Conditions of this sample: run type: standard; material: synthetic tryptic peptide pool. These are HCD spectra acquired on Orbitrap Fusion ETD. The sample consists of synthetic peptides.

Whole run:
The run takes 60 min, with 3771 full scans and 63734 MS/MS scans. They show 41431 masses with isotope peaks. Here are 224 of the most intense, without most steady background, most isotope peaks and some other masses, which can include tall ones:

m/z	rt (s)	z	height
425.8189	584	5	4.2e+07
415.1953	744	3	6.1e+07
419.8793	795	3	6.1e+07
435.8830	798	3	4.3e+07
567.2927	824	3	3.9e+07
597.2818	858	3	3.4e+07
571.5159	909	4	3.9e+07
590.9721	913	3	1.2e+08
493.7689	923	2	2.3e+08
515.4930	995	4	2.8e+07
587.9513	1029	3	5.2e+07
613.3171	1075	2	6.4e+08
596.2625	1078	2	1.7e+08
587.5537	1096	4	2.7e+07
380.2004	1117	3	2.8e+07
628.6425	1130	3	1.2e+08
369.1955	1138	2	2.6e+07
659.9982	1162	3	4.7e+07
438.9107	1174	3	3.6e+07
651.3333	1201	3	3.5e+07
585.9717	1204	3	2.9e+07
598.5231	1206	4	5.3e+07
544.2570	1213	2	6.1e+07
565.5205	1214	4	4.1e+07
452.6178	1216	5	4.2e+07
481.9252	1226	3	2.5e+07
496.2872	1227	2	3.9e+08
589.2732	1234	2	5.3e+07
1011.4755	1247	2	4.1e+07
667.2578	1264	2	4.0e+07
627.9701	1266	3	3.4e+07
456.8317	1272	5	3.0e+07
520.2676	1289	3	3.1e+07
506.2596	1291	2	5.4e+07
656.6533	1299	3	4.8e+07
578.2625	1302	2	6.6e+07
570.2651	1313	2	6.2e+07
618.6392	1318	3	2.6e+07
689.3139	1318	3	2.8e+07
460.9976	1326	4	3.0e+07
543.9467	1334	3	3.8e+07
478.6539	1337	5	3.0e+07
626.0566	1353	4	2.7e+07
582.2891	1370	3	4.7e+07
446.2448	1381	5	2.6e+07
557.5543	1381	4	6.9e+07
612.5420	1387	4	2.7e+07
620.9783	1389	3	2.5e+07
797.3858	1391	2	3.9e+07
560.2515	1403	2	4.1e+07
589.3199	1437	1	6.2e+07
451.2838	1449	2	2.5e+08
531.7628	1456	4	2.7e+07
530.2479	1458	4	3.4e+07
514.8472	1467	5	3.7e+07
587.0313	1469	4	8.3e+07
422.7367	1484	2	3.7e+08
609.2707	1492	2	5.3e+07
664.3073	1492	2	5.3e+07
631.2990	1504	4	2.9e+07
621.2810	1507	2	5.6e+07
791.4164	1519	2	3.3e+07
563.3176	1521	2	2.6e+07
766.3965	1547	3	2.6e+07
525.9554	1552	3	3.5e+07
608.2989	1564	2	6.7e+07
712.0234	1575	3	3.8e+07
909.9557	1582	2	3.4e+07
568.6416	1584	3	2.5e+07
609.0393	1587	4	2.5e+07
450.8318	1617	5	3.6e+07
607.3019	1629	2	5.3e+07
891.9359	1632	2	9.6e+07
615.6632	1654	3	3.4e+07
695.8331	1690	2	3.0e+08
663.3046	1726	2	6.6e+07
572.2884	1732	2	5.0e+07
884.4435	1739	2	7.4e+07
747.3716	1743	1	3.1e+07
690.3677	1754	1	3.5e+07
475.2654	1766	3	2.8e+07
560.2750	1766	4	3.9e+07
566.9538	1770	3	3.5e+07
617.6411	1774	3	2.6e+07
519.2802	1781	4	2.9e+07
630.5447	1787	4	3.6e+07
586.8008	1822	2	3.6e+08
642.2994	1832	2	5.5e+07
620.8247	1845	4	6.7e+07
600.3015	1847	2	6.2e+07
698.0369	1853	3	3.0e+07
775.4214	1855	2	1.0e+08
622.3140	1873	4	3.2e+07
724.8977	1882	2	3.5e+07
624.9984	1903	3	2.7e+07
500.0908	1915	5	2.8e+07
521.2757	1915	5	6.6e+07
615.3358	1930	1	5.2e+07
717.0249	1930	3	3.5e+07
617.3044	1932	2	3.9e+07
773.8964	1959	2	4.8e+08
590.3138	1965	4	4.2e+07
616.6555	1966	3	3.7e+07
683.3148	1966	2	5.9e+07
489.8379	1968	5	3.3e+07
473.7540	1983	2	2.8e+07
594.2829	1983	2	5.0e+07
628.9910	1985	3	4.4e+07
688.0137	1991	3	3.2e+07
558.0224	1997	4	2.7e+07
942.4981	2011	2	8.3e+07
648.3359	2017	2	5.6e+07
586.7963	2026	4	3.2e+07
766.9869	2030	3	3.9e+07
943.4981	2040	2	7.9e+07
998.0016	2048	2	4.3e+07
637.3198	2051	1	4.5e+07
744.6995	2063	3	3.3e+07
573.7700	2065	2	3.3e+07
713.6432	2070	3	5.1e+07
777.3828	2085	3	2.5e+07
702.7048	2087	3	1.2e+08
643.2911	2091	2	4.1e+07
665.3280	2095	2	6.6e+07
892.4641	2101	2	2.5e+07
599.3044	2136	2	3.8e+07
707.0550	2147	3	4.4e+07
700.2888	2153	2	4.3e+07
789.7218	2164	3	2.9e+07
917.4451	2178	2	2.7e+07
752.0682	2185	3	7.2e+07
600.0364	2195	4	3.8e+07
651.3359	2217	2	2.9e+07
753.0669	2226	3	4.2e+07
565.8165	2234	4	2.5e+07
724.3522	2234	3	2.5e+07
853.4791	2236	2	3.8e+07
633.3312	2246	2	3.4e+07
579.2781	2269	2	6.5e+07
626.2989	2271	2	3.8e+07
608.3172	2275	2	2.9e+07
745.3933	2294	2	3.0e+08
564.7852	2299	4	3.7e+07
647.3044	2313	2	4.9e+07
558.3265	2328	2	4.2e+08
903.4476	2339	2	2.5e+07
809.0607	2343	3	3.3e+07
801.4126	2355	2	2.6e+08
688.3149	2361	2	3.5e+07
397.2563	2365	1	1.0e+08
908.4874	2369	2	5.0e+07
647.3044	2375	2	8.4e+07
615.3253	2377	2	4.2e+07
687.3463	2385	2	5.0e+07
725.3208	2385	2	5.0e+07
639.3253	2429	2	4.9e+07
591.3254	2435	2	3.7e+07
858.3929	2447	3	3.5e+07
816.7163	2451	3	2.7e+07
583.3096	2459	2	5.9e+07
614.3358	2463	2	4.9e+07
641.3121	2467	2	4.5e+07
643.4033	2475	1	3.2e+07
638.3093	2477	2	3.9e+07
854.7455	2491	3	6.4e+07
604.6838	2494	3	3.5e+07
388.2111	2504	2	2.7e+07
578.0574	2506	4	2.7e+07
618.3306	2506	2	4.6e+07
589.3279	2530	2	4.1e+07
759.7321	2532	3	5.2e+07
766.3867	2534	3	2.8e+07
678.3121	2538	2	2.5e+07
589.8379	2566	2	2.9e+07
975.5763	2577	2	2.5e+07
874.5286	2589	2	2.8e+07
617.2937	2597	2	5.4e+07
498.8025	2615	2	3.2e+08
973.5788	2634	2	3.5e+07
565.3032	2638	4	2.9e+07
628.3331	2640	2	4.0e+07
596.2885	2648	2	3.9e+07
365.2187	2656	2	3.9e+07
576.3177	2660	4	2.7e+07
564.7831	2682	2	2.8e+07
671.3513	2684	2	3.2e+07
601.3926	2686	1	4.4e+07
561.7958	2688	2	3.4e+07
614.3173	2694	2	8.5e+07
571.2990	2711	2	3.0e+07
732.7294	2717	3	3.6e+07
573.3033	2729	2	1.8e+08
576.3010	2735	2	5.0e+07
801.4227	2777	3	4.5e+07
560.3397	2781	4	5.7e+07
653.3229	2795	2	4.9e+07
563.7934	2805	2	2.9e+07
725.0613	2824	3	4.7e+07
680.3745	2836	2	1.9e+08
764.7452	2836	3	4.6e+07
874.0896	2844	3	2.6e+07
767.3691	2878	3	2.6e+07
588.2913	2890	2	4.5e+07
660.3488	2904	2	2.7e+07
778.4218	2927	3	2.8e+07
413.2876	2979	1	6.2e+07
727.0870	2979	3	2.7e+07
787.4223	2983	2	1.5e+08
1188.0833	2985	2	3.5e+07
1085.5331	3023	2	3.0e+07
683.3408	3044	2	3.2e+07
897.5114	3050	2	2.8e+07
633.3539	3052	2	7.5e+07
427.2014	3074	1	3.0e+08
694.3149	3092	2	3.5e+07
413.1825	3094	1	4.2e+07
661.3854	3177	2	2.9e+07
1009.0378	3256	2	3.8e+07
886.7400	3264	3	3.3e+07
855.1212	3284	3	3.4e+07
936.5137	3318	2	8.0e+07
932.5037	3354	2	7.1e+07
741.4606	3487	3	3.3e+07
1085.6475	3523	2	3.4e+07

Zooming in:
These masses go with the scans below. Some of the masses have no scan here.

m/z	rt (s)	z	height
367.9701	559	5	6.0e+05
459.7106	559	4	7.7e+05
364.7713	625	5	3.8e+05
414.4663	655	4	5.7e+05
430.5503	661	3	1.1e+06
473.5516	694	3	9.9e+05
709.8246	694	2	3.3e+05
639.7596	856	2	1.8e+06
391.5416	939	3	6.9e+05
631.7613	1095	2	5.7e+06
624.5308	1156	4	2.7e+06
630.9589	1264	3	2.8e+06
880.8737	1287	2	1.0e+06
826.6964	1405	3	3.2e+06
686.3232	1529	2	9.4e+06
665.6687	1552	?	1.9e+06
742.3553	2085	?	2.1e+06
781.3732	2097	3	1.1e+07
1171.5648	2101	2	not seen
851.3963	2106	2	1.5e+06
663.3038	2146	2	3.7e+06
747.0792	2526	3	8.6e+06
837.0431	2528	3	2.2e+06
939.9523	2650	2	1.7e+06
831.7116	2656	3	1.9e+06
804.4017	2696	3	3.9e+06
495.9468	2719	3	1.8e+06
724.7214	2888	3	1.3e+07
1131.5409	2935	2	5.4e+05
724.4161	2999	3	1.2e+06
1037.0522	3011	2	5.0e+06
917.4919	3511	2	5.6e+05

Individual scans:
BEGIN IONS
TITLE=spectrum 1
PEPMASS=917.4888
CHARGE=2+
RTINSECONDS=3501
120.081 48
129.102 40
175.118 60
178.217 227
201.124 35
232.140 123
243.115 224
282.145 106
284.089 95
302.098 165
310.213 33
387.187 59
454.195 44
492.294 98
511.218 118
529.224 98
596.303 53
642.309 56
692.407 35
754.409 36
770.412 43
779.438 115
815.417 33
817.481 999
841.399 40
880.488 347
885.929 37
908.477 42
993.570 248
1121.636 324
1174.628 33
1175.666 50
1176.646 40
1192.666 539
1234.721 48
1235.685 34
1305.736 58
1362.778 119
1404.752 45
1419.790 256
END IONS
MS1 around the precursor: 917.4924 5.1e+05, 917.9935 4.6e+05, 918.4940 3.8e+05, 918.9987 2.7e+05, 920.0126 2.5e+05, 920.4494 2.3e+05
What each peak is:
175.118 → y1 +R
232.140 → y2 +G
492.294 → y4 +FL
692.407 → y6 +SL
779.438 → y7 +S
880.488 → y8 +T
993.570 → y9 +I
1121.636 → y10 +Q
1192.666 → y11 +A
1362.778 → y13 +GI
1419.790 → y14 +G
302.098 → b3 +EGD
529.224 → b6 +IGG
642.309 → b7 +I
841.399 → b9 +AQ
284.089 → b3-H2O
454.195 → b5-H2O
511.218 → b6-H2O
908.477 → parent-H2O^2+
201.124 → SL internal
120.081 → imm F
Ranking:
1. EGDIGGIAQITSSLFLGR - 0.99

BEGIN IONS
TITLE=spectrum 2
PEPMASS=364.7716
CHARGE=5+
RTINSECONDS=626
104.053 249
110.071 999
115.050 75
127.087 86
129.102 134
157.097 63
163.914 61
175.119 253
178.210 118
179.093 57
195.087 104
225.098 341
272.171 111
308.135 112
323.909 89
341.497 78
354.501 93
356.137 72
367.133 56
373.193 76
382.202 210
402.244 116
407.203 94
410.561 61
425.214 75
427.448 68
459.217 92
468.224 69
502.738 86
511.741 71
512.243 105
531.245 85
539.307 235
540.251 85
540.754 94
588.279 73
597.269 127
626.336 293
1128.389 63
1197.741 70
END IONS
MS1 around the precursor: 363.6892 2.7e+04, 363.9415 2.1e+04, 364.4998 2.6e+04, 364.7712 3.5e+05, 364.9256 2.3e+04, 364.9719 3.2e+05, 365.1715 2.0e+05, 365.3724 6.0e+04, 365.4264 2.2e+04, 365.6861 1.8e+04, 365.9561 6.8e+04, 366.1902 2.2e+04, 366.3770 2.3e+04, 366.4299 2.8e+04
What each peak is:
175.119 → y1 +R
402.244 → y3 +QV
539.307 → y4 +H
626.336 → y5 +S
382.202 → y6^2+ +H
468.224 → y8^2+ +GD
511.741 → y9^2+ +S
341.497 → y9^3+
540.251 → y10^2+ +G
597.269 → y12^2+ +GG
356.137 → b3 +MSH
373.193 → y6-H2O^2+
459.217 → y8-H2O^2+
502.738 → y9-H2O^2+
531.245 → y10-H2O^2+
115.050 → GG internal
225.098 → SH internal
425.214 → SHTV internal
104.053 → imm M
110.071 → imm H
540.754 → y10^2+ 13C
Ranking:
1. MSHTVAGGGSGDHSHQVR - 0.99

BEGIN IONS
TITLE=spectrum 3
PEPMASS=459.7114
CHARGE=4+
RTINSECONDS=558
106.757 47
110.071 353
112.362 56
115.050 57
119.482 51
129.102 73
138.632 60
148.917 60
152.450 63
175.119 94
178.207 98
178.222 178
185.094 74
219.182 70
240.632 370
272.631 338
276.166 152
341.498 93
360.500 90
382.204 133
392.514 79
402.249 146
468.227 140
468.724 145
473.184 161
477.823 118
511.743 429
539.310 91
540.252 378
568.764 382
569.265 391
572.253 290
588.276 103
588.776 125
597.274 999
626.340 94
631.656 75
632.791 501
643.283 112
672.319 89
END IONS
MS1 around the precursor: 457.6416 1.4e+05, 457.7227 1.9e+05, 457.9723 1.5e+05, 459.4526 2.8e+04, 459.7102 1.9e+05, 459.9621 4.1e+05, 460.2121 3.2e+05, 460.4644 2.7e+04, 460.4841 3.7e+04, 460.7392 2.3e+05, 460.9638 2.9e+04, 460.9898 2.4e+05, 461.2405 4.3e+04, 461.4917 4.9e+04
Compared with scan 2, the neutral mass is about 15.99 Da heavier. Shared peaks include scan 2's y4, y5, y6^2+, y8^2+, y9^2+, y9^3+, y10^2+ and y12^2+.
What each peak is:
175.119 → y1 +R
402.249 → y3 +QV
539.310 → y4 +H
626.340 → y5 +S
382.204 → y6^2+ +H
468.227 → y8^2+ +GD
511.743 → y9^2+ +S
341.498 → y9^3+
540.252 → y10^2+ +G
360.500 → y10^3+
568.764 → y11^2+ +G
597.274 → y12^2+ +G
632.791 → y13^2+ +A
473.184 → b4
572.253 → b5 +V
643.283 → b6 +A
588.276 → y12-H2O^2+
588.776 → y12-NH3^2+
115.050 → GG internal
110.071 → imm H
468.724 → y8^2+ 13C
569.265 → y11^2+ 13C
Ranking:
1. M(ox)SHTVAGGGSGDHSHQVR - 0.99

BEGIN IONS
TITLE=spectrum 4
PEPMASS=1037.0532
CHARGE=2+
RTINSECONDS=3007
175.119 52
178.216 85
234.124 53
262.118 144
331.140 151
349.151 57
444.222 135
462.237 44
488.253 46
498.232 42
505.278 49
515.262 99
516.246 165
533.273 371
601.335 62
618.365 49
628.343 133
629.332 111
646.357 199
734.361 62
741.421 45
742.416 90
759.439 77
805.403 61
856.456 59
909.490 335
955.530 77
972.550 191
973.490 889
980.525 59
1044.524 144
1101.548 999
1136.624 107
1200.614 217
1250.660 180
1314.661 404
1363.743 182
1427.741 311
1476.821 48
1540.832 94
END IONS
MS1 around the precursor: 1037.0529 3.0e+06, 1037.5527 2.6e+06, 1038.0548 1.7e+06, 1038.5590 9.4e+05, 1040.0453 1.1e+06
What each peak is:
175.119 → y1 +R
734.361 → y7
805.403 → y8 +A
973.490 → y10 +PA
1044.524 → y11 +A
1101.548 → y12 +G
1200.614 → y13 +V
1314.661 → y14 +N
1427.741 → y15 +L
1540.832 → y16 +I
262.118 → b2 +NF
349.151 → b3 +S
462.237 → b4 +L
533.273 → b5 +A
646.357 → b6 +I
759.439 → b7 +L
972.550 → b9 +NV
909.490 → y10-CH4SO
980.525 → y11-CH4SO
1136.624 → y13-CH4SO
1250.660 → y14-CH4SO
1363.743 → y15-CH4SO
1476.821 → y16-CH4SO
331.140 → b3-H2O
444.222 → b4-H2O
515.262 → b5-H2O
516.246 → b5-NH3
628.343 → b6-H2O
629.332 → b6-NH3
742.416 → b7-NH3
856.456 → b8-NH3
955.530 → b9-NH3
234.124 → a2
505.278 → a5
618.365 → a6
Ranking:
1. NFSLAILNVGAPAAGM(ox)NAAVR - 0.99

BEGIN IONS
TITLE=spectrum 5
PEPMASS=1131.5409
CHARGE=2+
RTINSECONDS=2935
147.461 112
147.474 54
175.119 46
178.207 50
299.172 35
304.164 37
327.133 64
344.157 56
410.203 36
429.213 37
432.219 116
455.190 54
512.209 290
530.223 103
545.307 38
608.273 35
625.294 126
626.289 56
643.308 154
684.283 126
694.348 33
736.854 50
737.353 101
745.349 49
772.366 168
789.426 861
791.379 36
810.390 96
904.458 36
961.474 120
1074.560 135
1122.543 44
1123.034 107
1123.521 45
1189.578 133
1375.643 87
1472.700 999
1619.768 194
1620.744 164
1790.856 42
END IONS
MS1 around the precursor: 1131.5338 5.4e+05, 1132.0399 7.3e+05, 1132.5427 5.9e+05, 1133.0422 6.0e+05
What each peak is:
175.119 → y1 +R
304.164 → y2 +E
432.219 → y3 +Q
545.307 → y4 +L
789.426 → y6 +PF
904.458 → y7 +D
961.474 → y8 +G
1074.560 → y9 +L
1189.578 → y10 +D
1375.643 → y12 +GE
1472.700 → y13 +P
736.854 → y13^2+
1619.768 → y14 +F
810.390 → y14^2+
530.223 → b5
643.308 → b6 +L
327.133 → b3-H2O
455.190 → b4-H2O
512.209 → b5-H2O
625.294 → b6-H2O
626.289 → b6-NH3
772.366 → b7-H2O
1122.543 → parent-H2O^2+
1123.034 → parent-NH3^2+
299.172 → QGL internal
344.157 → SQQ internal
1123.521 → parent-NH3^2+ 13C
1620.744 → y14 13C
Ranking:
1. ESQQGLFPGEDLGDPFLQER - 0.99

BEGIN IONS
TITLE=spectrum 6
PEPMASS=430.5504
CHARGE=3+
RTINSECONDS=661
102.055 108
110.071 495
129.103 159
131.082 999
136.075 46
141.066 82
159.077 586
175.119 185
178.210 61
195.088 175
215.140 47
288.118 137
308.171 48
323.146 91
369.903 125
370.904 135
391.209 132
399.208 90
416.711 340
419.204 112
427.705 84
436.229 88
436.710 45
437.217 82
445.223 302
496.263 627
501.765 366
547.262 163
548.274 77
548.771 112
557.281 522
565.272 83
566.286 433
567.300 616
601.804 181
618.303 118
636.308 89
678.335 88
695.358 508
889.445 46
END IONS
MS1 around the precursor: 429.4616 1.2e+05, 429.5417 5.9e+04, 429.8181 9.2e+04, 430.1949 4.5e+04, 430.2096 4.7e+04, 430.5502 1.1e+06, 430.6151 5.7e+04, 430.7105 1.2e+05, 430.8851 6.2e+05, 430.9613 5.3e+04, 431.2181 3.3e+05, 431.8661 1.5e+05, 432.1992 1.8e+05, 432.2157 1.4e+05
What each peak is:
175.119 → y1 +R
399.208 → y3 +SH
496.263 → y4 +P
567.300 → y5 +A
695.358 → y6 +Q
416.711 → y7^2+ +H
889.445 → y8 +G
445.223 → y8^2+
501.765 → y9^2+ +L
566.286 → y10^2+ +E
601.804 → y11^2+ +A
159.077 → b2 +SA
288.118 → b3 +E
678.335 → y6-NH3
436.710 → y8-NH3^2+
557.281 → y10-H2O^2+
141.066 → b2-H2O
437.217 → b9-H2O^2+
131.082 → a2
195.088 → GH internal
308.171 → LGH internal
323.146 → GHQ internal
436.229 → LGHQ internal
102.055 → imm E
110.071 → imm H
Ranking:
1. SAELGHQAPSHR - 0.99

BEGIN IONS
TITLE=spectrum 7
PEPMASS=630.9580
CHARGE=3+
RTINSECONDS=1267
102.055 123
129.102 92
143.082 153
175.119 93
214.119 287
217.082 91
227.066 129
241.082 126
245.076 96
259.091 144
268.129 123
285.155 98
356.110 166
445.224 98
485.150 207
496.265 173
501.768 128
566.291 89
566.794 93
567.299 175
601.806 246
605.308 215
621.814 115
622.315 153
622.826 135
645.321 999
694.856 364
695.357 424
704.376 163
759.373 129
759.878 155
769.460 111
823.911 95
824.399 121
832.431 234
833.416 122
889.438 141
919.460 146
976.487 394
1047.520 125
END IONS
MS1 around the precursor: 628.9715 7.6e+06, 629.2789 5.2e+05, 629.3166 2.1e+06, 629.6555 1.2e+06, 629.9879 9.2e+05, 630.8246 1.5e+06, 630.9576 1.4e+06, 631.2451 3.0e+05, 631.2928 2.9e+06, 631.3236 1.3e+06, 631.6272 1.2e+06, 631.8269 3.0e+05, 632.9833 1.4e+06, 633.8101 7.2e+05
Compared with scan 6, the neutral mass is about 601.22 Da heavier. Shared peaks include that scan's y4, y5, y6, y8, y8^2+, y9^2+, y10^2+ and y11^2+.
What each peak is:
175.119 → y1 +R
496.265 → y4 +PSH
567.299 → y5 +A
695.357 → y6 +Q
832.431 → y7 +H
889.438 → y8 +G
445.224 → y8^2+
501.768 → y9^2+ +L
566.291 → y10^2+ +E
601.806 → y11^2+ +A
645.321 → y12^2+ +S
694.856 → y13^2+ +V
759.373 → y14^2+ +E
823.911 → y15^2+ +E
245.076 → b2 +ED
227.066 → b2-H2O
356.110 → b3-H2O
485.150 → b4-H2O
102.055 → a1
217.082 → a2
241.082 → EE-H2O internal
259.091 → EE internal
566.794 → y10^2+ 13C
759.878 → y14^2+ 13C
824.399 → y15^2+ 13C
Ranking:
1. EDEEVSAELGHQAPSHR - 0.99

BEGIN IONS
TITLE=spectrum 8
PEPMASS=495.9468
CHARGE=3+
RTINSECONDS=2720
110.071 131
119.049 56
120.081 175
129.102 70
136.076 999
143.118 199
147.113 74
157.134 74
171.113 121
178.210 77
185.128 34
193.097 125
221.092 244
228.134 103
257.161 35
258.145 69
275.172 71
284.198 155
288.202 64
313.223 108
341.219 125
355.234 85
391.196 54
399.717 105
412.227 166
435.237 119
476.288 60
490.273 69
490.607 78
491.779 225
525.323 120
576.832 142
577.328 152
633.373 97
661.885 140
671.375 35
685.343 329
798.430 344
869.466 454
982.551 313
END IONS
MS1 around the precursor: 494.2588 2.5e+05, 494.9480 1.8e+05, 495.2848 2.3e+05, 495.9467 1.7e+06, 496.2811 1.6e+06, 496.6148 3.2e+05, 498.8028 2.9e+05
What each peak is:
147.113 → y1 +K
275.172 → y2 +Q
412.227 → y3 +H
685.343 → y5 +C(cam)L
798.430 → y6 +L
399.717 → y6^2+
869.466 → y7 +A
435.237 → y7^2+
982.551 → y8 +L
491.779 → y8^2+
576.832 → y10^2+ +GI
633.373 → y11^2+ +L
661.885 → y12^2+ +G
221.092 → b2 +YG
391.196 → b4 +LG
129.102 → y1-H2O
257.161 → y2-H2O
258.145 → y2-NH3
193.097 → a2
490.273 → parent-NH3^3+
143.118 → GL-CO internal
157.134 → LA-CO internal
171.113 → GL internal
185.128 → LA internal
228.134 → GLG internal
284.198 → LGI internal
341.219 → GLGI internal
355.234 → GILA internal
110.071 → imm H
136.076 → imm Y
490.607 → parent-NH3^3+ 13C
577.328 → y10^2+ 13C
Ranking:
1. YGLGILALC(cam)LHQK - 0.99

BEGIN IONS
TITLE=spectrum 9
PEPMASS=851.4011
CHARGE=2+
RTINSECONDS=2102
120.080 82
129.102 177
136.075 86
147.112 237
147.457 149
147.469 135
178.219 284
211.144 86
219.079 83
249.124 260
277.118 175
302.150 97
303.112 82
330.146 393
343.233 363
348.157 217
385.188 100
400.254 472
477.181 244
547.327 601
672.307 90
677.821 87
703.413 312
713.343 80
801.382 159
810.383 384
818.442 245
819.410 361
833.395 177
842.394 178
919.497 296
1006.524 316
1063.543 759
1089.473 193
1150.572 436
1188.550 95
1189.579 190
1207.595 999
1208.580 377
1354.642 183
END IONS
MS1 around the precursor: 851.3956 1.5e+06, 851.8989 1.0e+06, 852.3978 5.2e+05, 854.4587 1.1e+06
What each peak is:
147.112 → y1 +K
343.233 → y3 +PV
400.254 → y4 +G
547.327 → y5 +F
703.413 → y7 +GV
818.442 → y8 +D
919.497 → y9 +T
1006.524 → y10 +S
1063.543 → y11 +G
1150.572 → y12 +S
1207.595 → y13 +G
1354.642 → y14 +M(ox)
677.821 → y14^2+
713.343 → y15^2+ +A
277.118 → b2 +EF
348.157 → b3 +A
129.102 → y1-H2O
1189.579 → y13-H2O
330.146 → b3-H2O
477.181 → b4-H2O
249.124 → a2
842.394 → parent-H2O^2+
219.079 → AM(ox) internal
302.150 → FGP internal
120.080 → imm F
1208.580 → y13 13C
Ranking:
1. EFAM(ox)GSGSTDGVFGPVK - 0.90

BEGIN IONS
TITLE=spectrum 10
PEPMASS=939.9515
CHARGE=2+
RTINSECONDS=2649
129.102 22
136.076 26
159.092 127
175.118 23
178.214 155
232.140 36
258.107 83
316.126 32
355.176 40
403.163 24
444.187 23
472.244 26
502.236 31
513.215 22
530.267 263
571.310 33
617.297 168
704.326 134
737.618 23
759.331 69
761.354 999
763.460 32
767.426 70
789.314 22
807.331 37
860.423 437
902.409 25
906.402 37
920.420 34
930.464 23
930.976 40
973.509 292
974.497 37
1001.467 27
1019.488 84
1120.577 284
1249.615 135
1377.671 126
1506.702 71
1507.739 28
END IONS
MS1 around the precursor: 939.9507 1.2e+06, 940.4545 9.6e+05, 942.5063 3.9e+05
What each peak is:
175.118 → y1 +R
232.140 → y2 +G
530.267 → y6
617.297 → y7 +S
704.326 → y8 +S
761.354 → y9 +G
860.423 → y10 +V
973.509 → y11 +L
1120.577 → y12 +F
1249.615 → y13 +E
1377.671 → y14 +Q
1506.702 → y15 +E
502.236 → b4
759.331 → b6 +QE
906.402 → b7 +F
1019.488 → b8 +L
355.176 → b3-H2O
1001.467 → b8-H2O
258.107 → EQ internal
316.126 → WE internal
403.163 → SWE internal
444.187 → WEQ internal
159.092 → imm W
974.497 → y11 13C
Ranking:
1. VSWEQEFLVGSSPGGSGR - 0.99

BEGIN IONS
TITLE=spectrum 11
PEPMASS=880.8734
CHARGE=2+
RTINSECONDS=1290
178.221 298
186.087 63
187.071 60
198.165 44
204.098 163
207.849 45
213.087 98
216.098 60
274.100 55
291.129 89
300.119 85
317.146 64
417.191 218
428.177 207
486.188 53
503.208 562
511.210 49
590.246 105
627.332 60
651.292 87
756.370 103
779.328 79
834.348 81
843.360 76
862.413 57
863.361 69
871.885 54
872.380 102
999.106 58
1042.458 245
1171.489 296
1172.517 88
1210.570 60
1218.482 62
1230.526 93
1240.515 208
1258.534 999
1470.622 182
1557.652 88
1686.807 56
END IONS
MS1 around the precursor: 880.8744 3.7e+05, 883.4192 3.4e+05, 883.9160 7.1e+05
What each peak is:
204.098 → y2 +QG
291.129 → y3 +S
503.208 → y5 +PD
590.246 → y6 +S
417.191 → b3 +MER
627.332 → b5 +PL
756.370 → b6 +E
1042.458 → b9 +NGD
1171.489 → b10 +E
1258.534 → b11 +S
1470.622 → b13 +PD
1557.652 → b14 +S
779.328 → b14^2+
843.360 → b15^2+ +Q
186.087 → y2-H2O
187.071 → y2-NH3
274.100 → y3-NH3
486.188 → y5-NH3
1240.515 → b11-H2O
834.348 → b15-H2O^2+
1230.526 → a11
213.087 → PD internal
216.098 → SQ internal
300.119 → SPD internal
428.177 → PDSQ internal
Ranking:
1. MERPLENGDESPDSQG - 0.99

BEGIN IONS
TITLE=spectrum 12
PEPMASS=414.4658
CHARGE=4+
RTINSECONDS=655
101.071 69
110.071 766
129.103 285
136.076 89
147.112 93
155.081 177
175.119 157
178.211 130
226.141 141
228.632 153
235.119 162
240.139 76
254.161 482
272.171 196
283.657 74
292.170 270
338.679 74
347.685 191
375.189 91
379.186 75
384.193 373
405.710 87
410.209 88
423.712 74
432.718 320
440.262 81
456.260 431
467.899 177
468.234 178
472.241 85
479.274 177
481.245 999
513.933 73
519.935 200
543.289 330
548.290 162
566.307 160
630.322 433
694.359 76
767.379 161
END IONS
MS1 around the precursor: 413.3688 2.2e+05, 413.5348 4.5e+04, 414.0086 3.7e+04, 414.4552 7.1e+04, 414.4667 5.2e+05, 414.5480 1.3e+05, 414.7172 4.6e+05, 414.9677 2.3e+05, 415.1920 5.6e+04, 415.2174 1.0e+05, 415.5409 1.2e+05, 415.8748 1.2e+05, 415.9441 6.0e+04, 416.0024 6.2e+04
What each peak is:
175.119 → y1 +R
272.171 → y2 +P
456.260 → y4 +PS
228.632 → y4^2+
543.289 → y5 +S
630.322 → y6 +S
767.379 → y7 +H
384.193 → y7^2+
432.718 → y8^2+ +P
481.245 → y9^2+ +P
467.899 → y13^3+
519.935 → y14^3+ +R
254.161 → b2 +PR
479.274 → b4 +PQ
240.139 → b4^2+
566.307 → b5 +S
283.657 → b5^2+
694.359 → b6 +Q
347.685 → b6^2+
375.189 → y7-H2O^2+
423.712 → y8-H2O^2+
472.241 → y9-H2O^2+
548.290 → b5-H2O
338.679 → b6-H2O^2+
410.209 → parent-NH3^4+
235.119 → PH internal
101.071 → imm Q
110.071 → imm H
468.234 → y13^3+ 13C
Ranking:
1. PRPQSQPPHSSPSPR - 0.99

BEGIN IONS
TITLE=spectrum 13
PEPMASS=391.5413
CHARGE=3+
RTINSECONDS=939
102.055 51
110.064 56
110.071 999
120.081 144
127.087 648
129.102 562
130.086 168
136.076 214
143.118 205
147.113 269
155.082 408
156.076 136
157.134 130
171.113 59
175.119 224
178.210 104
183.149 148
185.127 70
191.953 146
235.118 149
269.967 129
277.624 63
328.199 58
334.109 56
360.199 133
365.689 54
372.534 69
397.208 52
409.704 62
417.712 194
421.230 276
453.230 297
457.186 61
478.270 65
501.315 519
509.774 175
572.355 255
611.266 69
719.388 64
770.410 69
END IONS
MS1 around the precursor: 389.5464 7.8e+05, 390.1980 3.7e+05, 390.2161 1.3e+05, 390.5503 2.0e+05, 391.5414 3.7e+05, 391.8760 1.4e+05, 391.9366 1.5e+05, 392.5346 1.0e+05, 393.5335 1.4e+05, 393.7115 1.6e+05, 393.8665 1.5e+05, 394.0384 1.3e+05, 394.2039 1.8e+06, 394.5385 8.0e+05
What each peak is:
147.113 → y1 +K
501.315 → y4 +PTR
572.355 → y5 +A
719.388 → y6 +M(ox)
360.199 → y6^2+
417.712 → y7^2+ +D
453.230 → y8^2+ +A
509.774 → y9^2+ +L
372.534 → y10^3+ +P
155.082 → b2 +GP
129.102 → y1-H2O
130.086 → y1-NH3
328.199 → y6-CH4SO^2+
770.410 → y7-CH4SO
421.230 → y8-CH4SO^2+
127.087 → a2
157.134 → LA-CO internal
185.127 → LA internal
334.109 → ADM(ox) internal
397.208 → PLAD internal
Ranking:
1. GPLADM(ox)APTRK - 0.99

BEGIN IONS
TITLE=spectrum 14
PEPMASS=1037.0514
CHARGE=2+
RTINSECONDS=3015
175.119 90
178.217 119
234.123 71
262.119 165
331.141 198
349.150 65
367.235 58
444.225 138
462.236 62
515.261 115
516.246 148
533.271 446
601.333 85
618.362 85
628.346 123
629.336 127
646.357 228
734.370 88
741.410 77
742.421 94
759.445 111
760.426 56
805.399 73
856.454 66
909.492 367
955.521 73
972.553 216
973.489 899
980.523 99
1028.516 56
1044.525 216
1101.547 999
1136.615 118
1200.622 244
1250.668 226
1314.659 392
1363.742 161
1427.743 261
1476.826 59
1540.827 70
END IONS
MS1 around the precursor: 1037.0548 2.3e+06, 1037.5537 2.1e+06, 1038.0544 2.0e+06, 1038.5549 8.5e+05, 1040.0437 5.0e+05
The same precursor as scan 4 and at about the same time. Recurring here: that scan's y8, y10, y11, y12, y13, y14, y15 and y16.
What each peak is:
175.119 → y1 +R
805.399 → y8
973.489 → y10 +PA
1044.525 → y11 +A
1101.547 → y12 +G
1200.622 → y13 +V
1314.659 → y14 +N
1427.743 → y15 +L
1540.827 → y16 +I
262.119 → b2 +NF
349.150 → b3 +S
462.236 → b4 +L
533.271 → b5 +A
646.357 → b6 +I
759.445 → b7 +L
972.553 → b9 +NV
741.410 → y8-CH4SO
909.492 → y10-CH4SO
980.523 → y11-CH4SO
1136.615 → y13-CH4SO
1250.668 → y14-CH4SO
1363.742 → y15-CH4SO
1476.826 → y16-CH4SO
331.141 → b3-H2O
444.225 → b4-H2O
515.261 → b5-H2O
516.246 → b5-NH3
628.346 → b6-H2O
629.336 → b6-NH3
742.421 → b7-NH3
856.454 → b8-NH3
955.521 → b9-NH3
234.123 → a2
618.362 → a6
Ranking:
1. NFSLAILNVGAPAAGM(ox)NAAVR - 0.99

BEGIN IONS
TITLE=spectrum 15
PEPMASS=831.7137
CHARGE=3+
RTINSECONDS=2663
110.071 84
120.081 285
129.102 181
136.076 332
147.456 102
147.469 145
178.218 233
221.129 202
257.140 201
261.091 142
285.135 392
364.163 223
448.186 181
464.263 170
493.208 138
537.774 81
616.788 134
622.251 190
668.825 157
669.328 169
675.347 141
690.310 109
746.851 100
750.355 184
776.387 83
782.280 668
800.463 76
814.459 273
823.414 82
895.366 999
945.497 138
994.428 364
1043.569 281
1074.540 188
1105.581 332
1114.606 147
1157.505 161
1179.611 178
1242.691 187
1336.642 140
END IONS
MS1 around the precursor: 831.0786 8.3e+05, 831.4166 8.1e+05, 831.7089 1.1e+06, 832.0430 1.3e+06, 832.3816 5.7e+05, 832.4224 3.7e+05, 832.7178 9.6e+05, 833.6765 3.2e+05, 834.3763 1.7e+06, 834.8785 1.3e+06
What each peak is:
364.163 → y3 +C(cam)GK
493.208 → y4 +E
622.251 → y5 +E
782.280 → y6 +C(cam)
895.366 → y7 +I
448.186 → y7^2+
994.428 → y8 +V
1157.505 → y9 +Y
464.263 → b4
814.459 → b8
945.497 → b9 +M
1074.540 → b10 +E
537.774 → b10^2+
1336.642 → b12 +FD
668.825 → b12^2+
750.355 → b13^2+ +Y
129.102 → y1-H2O
261.091 → ME internal
110.071 → imm H
120.081 → imm F
136.076 → imm Y
669.328 → b12^2+ 13C
Ranking:
1. VVHQPGPVMEFDYVIC(cam)EEC(cam)GK - 0.99

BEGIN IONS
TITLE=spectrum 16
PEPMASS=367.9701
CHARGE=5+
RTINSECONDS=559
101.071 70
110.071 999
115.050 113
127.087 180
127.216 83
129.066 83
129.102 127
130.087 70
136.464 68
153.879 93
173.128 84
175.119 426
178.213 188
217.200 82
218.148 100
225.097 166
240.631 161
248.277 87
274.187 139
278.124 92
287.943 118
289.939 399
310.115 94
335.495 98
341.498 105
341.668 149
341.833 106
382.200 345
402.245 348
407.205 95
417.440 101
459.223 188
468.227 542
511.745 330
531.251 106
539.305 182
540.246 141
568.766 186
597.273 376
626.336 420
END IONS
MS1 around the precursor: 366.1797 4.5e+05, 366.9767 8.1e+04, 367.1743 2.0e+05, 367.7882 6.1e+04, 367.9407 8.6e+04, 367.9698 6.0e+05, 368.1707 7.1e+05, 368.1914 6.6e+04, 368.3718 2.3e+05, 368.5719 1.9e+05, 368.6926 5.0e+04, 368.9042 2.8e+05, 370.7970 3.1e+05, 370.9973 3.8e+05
The same neutral mass as scan 3, in a different charge state and at about the same time. The peaks in common include that scan's y5, y6^2+, y8^2+, y9^2+, y9^3+, y10^2+, y11^2+ and y12^2+.
What each peak is:
175.119 → y1 +R
274.187 → y2 +V
402.245 → y3 +Q
539.305 → y4 +H
626.336 → y5 +S
382.200 → y6^2+ +H
468.227 → y8^2+ +GD
511.745 → y9^2+ +S
341.498 → y9^3+
540.246 → y10^2+ +G
568.766 → y11^2+ +G
597.273 → y12^2+ +G
459.223 → y8-H2O^2+
531.251 → y10-H2O^2+
115.050 → GG internal
129.066 → AG internal
225.097 → SH internal
310.115 → GDH internal
101.071 → imm Q
110.071 → imm H
341.833 → y9^3+ 13C
Ranking:
1. M(ox)SHTVAGGGSGDHSHQVR - 0.99

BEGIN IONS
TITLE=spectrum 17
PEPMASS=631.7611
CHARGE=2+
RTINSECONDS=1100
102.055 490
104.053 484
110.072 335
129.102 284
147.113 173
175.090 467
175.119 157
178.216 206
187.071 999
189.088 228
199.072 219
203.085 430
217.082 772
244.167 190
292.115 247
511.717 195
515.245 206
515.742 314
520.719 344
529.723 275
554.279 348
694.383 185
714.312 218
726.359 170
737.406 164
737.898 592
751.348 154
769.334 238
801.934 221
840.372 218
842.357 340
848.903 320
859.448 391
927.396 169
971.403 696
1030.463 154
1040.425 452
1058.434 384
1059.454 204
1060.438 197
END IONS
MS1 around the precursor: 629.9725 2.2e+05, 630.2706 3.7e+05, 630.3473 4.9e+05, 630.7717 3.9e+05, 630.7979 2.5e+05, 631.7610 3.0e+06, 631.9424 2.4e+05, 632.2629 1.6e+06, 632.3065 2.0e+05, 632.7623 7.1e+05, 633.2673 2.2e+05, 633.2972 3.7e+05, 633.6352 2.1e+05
What each peak is:
292.115 → y3 +SEG
1060.438 → y9
203.085 → b2 +MA
554.279 → b5 +TLH
714.312 → b6 +C(cam)
842.357 → b7 +Q
971.403 → b8 +E
1058.434 → b9 +S
529.723 → b9^2+
187.071 → y2-H2O
1040.425 → b9-H2O
520.719 → b9-H2O^2+
175.090 → a2
189.088 → ES-CO internal
199.072 → ES-H2O internal
217.082 → ES internal
102.055 → imm E
104.053 → imm M
110.072 → imm H
1059.454 → b9 13C
Ranking:
1. MATLHC(cam)QESEG - 0.99

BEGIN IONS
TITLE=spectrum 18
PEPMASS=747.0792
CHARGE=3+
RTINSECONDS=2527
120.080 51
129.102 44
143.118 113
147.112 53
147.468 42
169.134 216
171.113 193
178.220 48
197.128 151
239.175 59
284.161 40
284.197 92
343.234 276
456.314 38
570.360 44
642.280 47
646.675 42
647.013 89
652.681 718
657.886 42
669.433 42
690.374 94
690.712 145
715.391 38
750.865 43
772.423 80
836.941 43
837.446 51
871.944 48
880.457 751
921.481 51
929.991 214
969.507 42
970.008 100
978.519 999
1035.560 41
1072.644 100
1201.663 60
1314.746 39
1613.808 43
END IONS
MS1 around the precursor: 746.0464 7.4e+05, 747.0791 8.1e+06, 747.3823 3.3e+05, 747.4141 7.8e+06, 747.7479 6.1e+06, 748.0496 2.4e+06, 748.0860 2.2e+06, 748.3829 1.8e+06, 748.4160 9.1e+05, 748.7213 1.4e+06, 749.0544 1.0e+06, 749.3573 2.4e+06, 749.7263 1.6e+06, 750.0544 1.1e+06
What each peak is:
147.112 → y1 +K
343.234 → y3 +PV
456.314 → y4 +I
570.360 → y5 +N
669.433 → y6 +V
1072.644 → y10
1201.663 → y11 +E
1314.746 → y12 +L
657.886 → y12^2+
715.391 → y13^2+ +D
772.423 → y14^2+ +N
836.941 → y15^2+ +E
880.457 → y16^2+ +S
929.991 → y17^2+ +V
978.519 → y18^2+ +P
652.681 → y18^3+
690.374 → y19^3+ +L
171.113 → b2 +GL
284.197 → b3 +L
129.102 → y1-H2O
871.944 → y16-NH3^2+
921.481 → y17-NH3^2+
969.507 → y18-H2O^2+
970.008 → y18-NH3^2+
143.118 → a2
169.134 → PV-CO internal
197.128 → PV internal
284.161 → PVS internal
642.280 → PVSEND internal
690.712 → y19^3+ 13C
837.446 → y15^2+ 13C
Ranking:
1. GLLPVSENDLESTSKVNIPVK - 0.99

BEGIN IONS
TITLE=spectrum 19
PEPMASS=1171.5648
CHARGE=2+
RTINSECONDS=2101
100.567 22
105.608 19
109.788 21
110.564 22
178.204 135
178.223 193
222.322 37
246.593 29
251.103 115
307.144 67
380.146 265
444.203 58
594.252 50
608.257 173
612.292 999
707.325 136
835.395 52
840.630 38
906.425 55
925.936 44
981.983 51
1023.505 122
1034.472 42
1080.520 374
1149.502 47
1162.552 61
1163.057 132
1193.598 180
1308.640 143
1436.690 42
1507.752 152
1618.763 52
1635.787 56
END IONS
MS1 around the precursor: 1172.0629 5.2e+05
What each peak is:
307.144 → y2 +C(cam)K
444.203 → y3 +H
612.292 → y5 +PA
1023.505 → y9
1080.520 → y10 +G
1193.598 → y11 +L
1308.640 → y12 +D
1436.690 → y13 +Q
1507.752 → y14 +A
1635.787 → y15 +Q
981.983 → y18^2+ +IDV
251.103 → b2 +SY
380.146 → b3 +E
608.257 → b5 +ID
707.325 → b6 +V
835.395 → b7 +Q
906.425 → b8 +A
1034.472 → b9 +Q
1149.502 → b10 +D
1618.763 → y15-NH3
1162.552 → parent-H2O^2+
1163.057 → parent-NH3^2+
Ranking:
1. SYEIDVQAQDLGPNSIPAHC(cam)K - 0.99

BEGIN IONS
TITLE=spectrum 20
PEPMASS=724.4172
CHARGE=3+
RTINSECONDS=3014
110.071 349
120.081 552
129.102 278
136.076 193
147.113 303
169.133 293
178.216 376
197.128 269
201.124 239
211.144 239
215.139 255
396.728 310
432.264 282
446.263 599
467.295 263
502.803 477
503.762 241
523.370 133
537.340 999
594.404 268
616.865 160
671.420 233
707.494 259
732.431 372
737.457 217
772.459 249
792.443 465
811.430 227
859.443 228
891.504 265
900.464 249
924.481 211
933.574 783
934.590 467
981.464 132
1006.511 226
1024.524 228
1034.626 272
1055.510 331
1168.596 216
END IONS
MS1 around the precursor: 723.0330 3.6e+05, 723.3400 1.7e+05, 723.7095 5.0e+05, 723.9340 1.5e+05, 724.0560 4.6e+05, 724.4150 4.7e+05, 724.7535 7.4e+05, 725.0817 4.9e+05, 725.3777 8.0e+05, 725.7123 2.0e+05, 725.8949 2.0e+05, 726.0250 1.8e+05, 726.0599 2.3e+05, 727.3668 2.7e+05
What each peak is:
147.113 → y1 +K
537.340 → y5
737.457 → y7 +SL
933.574 → y9 +PV
467.295 → y9^2+
1034.626 → y10 +T
792.443 → b7
396.728 → b7^2+
1024.524 → b9 +MT
129.102 → y1-H2O
1006.511 → b9-H2O
503.762 → b9-H2O^2+
110.071 → imm H
934.590 → y9 13C
Ranking:
1. QHLSNVLMTLTPVSLPPPVK - 0.90

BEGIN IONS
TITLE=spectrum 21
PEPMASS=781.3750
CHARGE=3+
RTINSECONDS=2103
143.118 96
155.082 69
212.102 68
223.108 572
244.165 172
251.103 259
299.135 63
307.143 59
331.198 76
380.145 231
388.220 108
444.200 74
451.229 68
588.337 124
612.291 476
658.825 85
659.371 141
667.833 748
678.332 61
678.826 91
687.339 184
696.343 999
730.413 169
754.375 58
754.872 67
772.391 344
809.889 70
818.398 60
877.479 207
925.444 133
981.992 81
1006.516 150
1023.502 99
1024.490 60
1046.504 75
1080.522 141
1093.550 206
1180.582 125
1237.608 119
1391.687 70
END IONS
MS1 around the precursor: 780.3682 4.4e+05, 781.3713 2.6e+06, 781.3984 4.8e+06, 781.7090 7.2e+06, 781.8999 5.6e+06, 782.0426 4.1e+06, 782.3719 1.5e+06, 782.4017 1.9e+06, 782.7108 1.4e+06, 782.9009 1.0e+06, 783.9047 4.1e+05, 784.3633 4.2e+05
Same neutral mass as scan 19, at another charge and at about the same time. The peaks in common include scan 19's b2, b3, y2, y3, y5, y9, y10 and y18^2+.
What each peak is:
307.143 → y2 +C(cam)K
444.200 → y3 +H
612.291 → y5 +PA
1023.502 → y9
1080.522 → y10 +G
754.375 → y14^2+
818.398 → y15^2+ +Q
925.444 → y17^2+ +DV
981.992 → y18^2+ +I
1046.504 → y19^2+ +E
251.103 → b2 +SY
380.145 → b3 +E
809.889 → y15-NH3^2+
223.108 → a2
299.135 → PNS internal
754.872 → y14^2+ 13C
1024.490 → y9 13C
Ranking:
1. SYEIDVQAQDLGPNSIPAHC(cam)K - 0.99

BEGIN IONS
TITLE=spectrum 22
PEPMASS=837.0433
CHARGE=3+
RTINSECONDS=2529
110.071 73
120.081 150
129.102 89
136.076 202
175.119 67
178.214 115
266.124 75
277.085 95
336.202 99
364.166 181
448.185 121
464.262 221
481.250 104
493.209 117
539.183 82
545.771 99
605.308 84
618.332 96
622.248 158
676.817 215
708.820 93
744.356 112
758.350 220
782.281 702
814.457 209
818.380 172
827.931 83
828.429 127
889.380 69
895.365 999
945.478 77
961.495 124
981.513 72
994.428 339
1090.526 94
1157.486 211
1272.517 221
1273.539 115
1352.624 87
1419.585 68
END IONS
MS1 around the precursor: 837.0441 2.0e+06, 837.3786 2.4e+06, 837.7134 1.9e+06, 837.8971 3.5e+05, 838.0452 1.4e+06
Against scan 15, the neutral mass is about 15.99 Da heavier. The peaks in common include that scan's y3, y4, y5, y6, y7, y7^2+, y8 and y9. Shifted by that mass, divided by the ion's charge: that scan's b9 to 961.495, b10 to 1090.526, b10^2+ to 545.771, b12 to 1352.624, b12^2+ to 676.817.
What each peak is:
364.166 → y3 +C(cam)GK
493.209 → y4 +E
622.248 → y5 +E
782.281 → y6 +C(cam)
895.365 → y7 +I
448.185 → y7^2+
994.428 → y8 +V
1157.486 → y9 +Y
1272.517 → y10 +D
1419.585 → y11 +F
336.202 → b3 +VVH
464.262 → b4 +Q
618.332 → b6 +PG
814.457 → b8 +PV
961.495 → b9 +M(ox)
481.250 → b9^2+
1090.526 → b10 +E
545.771 → b10^2+
1352.624 → b12 +FD
676.817 → b12^2+
758.350 → b13^2+ +Y
129.102 → y1-H2O
266.124 → HQ internal
277.085 → M(ox)E internal
539.183 → M(ox)EFD internal
110.071 → imm H
120.081 → imm F
136.076 → imm Y
1273.539 → y10 13C
Ranking:
1. VVHQPGPVM(ox)EFDYVIC(cam)EEC(cam)GK - 0.99

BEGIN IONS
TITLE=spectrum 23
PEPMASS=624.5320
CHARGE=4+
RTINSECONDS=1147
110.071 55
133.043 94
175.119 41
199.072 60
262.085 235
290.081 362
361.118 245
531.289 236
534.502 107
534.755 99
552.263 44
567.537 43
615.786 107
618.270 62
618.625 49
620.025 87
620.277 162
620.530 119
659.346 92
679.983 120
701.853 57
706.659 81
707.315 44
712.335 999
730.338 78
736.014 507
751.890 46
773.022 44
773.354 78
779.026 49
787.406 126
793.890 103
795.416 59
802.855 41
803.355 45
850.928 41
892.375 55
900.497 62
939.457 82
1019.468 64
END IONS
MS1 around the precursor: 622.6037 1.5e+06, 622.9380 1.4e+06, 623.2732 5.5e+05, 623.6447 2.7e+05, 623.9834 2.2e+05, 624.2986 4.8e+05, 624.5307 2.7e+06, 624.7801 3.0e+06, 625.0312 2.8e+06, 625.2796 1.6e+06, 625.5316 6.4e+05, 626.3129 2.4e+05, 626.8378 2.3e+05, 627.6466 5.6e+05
What each peak is:
175.119 → y1 +R
531.289 → y5
659.346 → y6 +Q
787.406 → y7 +Q
900.497 → y8 +L
751.890 → y13^2+
795.416 → y14^2+ +S
939.457 → y16^2+ +C(cam)Q
1019.468 → y17^2+ +C(cam)
679.983 → y17^3+
712.335 → y18^3+ +P
534.502 → y18^4+
736.014 → y19^3+ +A
552.263 → y19^4+
779.026 → y20^3+ +E
290.081 → b2 +C(cam)E
361.118 → b3 +A
850.928 → y15-NH3^2+
133.043 → a1
262.085 → a2
620.025 → parent-H2O^4+
620.277 → parent-NH3^4+
110.071 → imm H
534.755 → y18^4+ 13C
620.530 → parent-NH3^4+ 13C
Ranking:
1. C(cam)EAPC(cam)C(cam)QSHVQTHLQQPSTAR - 0.99

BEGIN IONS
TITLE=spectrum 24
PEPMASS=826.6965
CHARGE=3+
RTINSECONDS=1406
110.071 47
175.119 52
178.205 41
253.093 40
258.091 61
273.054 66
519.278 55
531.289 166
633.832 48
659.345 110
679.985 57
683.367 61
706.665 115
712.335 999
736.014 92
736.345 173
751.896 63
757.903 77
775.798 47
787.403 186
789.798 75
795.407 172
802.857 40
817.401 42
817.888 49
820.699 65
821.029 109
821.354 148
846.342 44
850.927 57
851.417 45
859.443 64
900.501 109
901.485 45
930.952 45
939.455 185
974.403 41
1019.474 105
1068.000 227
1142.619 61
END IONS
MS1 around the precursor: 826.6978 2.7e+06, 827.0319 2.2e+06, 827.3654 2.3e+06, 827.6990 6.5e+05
Against scan 23, this peptide measures about 17.03 Da lighter. Recurring here: that scan's y7, y8, y13^2+, y14^2+, y16^2+, y17^2+, y18^3+ and y19^3+. Moved by the same mass: that scan's b2 to 273.054.
What each peak is:
175.119 → y1 +R
531.289 → y5
659.345 → y6 +Q
787.403 → y7 +Q
900.501 → y8 +L
519.278 → y9^2+ +H
633.832 → y11^2+ +QT
683.367 → y12^2+ +V
751.896 → y13^2+ +H
795.407 → y14^2+ +S
859.443 → y15^2+ +Q
939.455 → y16^2+ +C(cam)
1019.474 → y17^2+ +C(cam)
1068.000 → y18^2+ +P
712.335 → y18^3+
736.014 → y19^3+ +A
273.054 → b2 +C(pyrocam)E
789.798 → b13^2+
846.342 → b14^2+ +L
974.403 → b16^2+ +QQ
850.927 → y15-NH3^2+
930.952 → y16-NH3^2+
820.699 → parent-H2O^3+
821.029 → parent-NH3^3+
258.091 → PC(cam) internal
110.071 → imm H
736.345 → y19^3+ 13C
821.354 → parent-NH3^3+ 13C
851.417 → y15-NH3^2+ 13C
Ranking:
1. C(pyrocam)EAPC(cam)C(cam)QSHVQTHLQQPSTAR - 0.75
2. another sequence or form - 0.25

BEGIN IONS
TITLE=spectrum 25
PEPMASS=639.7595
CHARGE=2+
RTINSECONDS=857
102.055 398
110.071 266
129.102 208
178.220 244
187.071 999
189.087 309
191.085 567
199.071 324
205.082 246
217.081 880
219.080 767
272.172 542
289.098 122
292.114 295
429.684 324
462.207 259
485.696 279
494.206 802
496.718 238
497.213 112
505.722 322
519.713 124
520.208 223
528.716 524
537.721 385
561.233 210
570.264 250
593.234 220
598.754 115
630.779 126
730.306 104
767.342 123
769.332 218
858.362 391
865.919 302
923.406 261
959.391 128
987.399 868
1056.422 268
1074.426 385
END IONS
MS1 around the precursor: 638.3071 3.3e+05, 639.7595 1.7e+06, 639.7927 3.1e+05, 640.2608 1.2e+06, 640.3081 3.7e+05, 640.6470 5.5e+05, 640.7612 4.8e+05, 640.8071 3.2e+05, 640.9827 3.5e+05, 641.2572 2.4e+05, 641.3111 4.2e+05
Against scan 17, the neutral mass is about 16.00 Da heavier. Shared peaks include that scan's y3. Shifted by that mass: scan 17's b2 to 219.080, b6 to 730.306, b7 to 858.362, b8 to 987.399, b9 to 1074.426.
What each peak is:
205.082 → y2 +EG
292.114 → y3 +S
959.391 → y8
219.080 → b2 +M(ox)A
730.306 → b6
858.362 → b7 +Q
429.684 → b7^2+
987.399 → b8 +E
494.206 → b8^2+
1074.426 → b9 +S
537.721 → b9^2+
187.071 → y2-H2O
923.406 → b8-CH4SO
485.696 → b8-NH3^2+
1056.422 → b9-H2O
528.716 → b9-H2O^2+
593.234 → b10-H2O^2+
191.085 → a2
189.087 → ES-CO internal
199.071 → ES-H2O internal
217.081 → ES internal
289.098 → C(cam)Q internal
102.055 → imm E
110.071 → imm H
Ranking:
1. M(ox)ATLHC(cam)QESEG - 0.99

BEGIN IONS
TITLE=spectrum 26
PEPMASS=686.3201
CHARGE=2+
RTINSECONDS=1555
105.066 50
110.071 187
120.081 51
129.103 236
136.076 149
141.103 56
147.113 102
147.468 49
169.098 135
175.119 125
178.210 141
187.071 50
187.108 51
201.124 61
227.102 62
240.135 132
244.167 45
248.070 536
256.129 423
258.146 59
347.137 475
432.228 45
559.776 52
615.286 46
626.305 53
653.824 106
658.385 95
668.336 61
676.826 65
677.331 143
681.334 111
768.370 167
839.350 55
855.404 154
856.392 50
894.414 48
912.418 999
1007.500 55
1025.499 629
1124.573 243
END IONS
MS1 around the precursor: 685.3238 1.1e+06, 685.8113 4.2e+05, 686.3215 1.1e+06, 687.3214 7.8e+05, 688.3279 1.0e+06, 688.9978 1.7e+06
What each peak is:
175.119 → y1 +R
681.334 → y6
768.370 → y7 +S
855.404 → y8 +S
912.418 → y9 +G
1025.499 → y10 +I
1124.573 → y11 +V
248.070 → b2 +SC(cam)
347.137 → b3 +V
894.414 → y9-H2O
1007.500 → y10-H2O
240.135 → IGS-H2O internal
258.146 → IGS internal
120.081 → imm F
Ranking:
1. SC(cam)VIGSSGSFSQR - 0.99

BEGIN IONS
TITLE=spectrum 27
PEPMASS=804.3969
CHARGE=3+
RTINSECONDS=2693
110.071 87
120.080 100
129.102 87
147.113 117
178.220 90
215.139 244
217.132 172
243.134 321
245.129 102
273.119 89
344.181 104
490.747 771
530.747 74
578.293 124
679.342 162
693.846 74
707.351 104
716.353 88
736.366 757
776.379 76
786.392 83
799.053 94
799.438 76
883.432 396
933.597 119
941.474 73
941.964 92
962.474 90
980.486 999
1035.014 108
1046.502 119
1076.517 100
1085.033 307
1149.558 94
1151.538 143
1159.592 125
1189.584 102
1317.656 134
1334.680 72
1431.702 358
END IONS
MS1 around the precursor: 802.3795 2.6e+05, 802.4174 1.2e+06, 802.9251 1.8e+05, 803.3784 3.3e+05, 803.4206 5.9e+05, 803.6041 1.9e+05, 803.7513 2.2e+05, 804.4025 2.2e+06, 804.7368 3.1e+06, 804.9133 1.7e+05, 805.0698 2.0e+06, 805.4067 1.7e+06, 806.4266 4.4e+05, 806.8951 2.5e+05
What each peak is:
147.113 → y1 +K
578.293 → y5
679.342 → y6 +T
736.366 → y7 +G
883.432 → y8 +F
980.486 → y9 +P
490.747 → y9^2+
1151.538 → y11 +GN
941.474 → y17^2+
1085.033 → y19^2+ +TW
1149.558 → y20^2+ +E
243.134 → b2 +LE
344.181 → b3 +T
799.438 → b6 +WLR
1046.502 → b8 +SC(cam)
1159.592 → b9 +L
1317.656 → b11 +TG
1431.702 → b12 +N
716.353 → b12^2+
1076.517 → b19^2+
129.102 → y1-H2O
962.474 → y9-H2O
707.351 → b12-H2O^2+
215.139 → a2
217.132 → PF-CO internal
245.129 → PF internal
273.119 → TGN internal
120.080 → imm F
941.964 → y17^2+ 13C
Ranking:
1. LETWLRSC(cam)LTGNPFGTSAC(cam)LK - 0.90

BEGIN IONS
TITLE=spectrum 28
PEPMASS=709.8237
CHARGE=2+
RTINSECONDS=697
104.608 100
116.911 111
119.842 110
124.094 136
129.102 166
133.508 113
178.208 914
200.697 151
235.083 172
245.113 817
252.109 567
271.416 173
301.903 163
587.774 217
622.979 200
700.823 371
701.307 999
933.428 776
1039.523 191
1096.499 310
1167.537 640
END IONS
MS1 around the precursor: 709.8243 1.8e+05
What each peak is:
245.113 → y2 +PE
1096.499 → y11
1167.537 → y12 +A
252.109 → b2 +NH
933.428 → b9
587.774 → b12^2+ +PGS
235.083 → b2-NH3
700.823 → parent-H2O^2+
701.307 → parent-NH3^2+
Ranking:
1. NHAGGQRPDPGSPE - 0.90

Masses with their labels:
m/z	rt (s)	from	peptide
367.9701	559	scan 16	M(ox)SHTVAGGGSGDHSHQVR
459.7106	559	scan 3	M(ox)SHTVAGGGSGDHSHQVR
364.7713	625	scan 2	MSHTVAGGGSGDHSHQVR
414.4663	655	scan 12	PRPQSQPPHSSPSPR
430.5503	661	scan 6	SAELGHQAPSHR
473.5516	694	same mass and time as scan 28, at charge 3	NHAGGQRPDPGSPE
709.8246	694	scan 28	NHAGGQRPDPGSPE
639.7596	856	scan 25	M(ox)ATLHC(cam)QESEG
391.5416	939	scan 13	GPLADM(ox)APTRK
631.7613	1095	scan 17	MATLHC(cam)QESEG
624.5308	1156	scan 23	C(cam)EAPC(cam)C(cam)QSHVQTHLQQPSTAR
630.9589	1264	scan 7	EDEEVSAELGHQAPSHR
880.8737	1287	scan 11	MERPLENGDESPDSQG
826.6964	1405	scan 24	C(pyrocam)EAPC(cam)C(cam)QSHVQTHLQQPSTAR (uncertain)
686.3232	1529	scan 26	SC(cam)VIGSSGSFSQR
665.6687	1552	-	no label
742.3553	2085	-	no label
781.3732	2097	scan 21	SYEIDVQAQDLGPNSIPAHC(cam)K
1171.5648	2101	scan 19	SYEIDVQAQDLGPNSIPAHC(cam)K
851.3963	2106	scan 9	EFAM(ox)GSGSTDGVFGPVK
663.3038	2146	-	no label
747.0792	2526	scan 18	GLLPVSENDLESTSKVNIPVK
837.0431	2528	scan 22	VVHQPGPVM(ox)EFDYVIC(cam)EEC(cam)GK
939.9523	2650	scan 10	VSWEQEFLVGSSPGGSGR
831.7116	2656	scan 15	VVHQPGPVMEFDYVIC(cam)EEC(cam)GK
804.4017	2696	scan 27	LETWLRSC(cam)LTGNPFGTSAC(cam)LK
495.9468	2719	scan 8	YGLGILALC(cam)LHQK
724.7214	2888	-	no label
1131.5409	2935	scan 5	ESQQGLFPGEDLGDPFLQER
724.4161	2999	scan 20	QHLSNVLMTLTPVSLPPPVK
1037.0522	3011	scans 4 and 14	NFSLAILNVGAPAAGM(ox)NAAVR
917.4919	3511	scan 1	EGDIGGIAQITSSLFLGR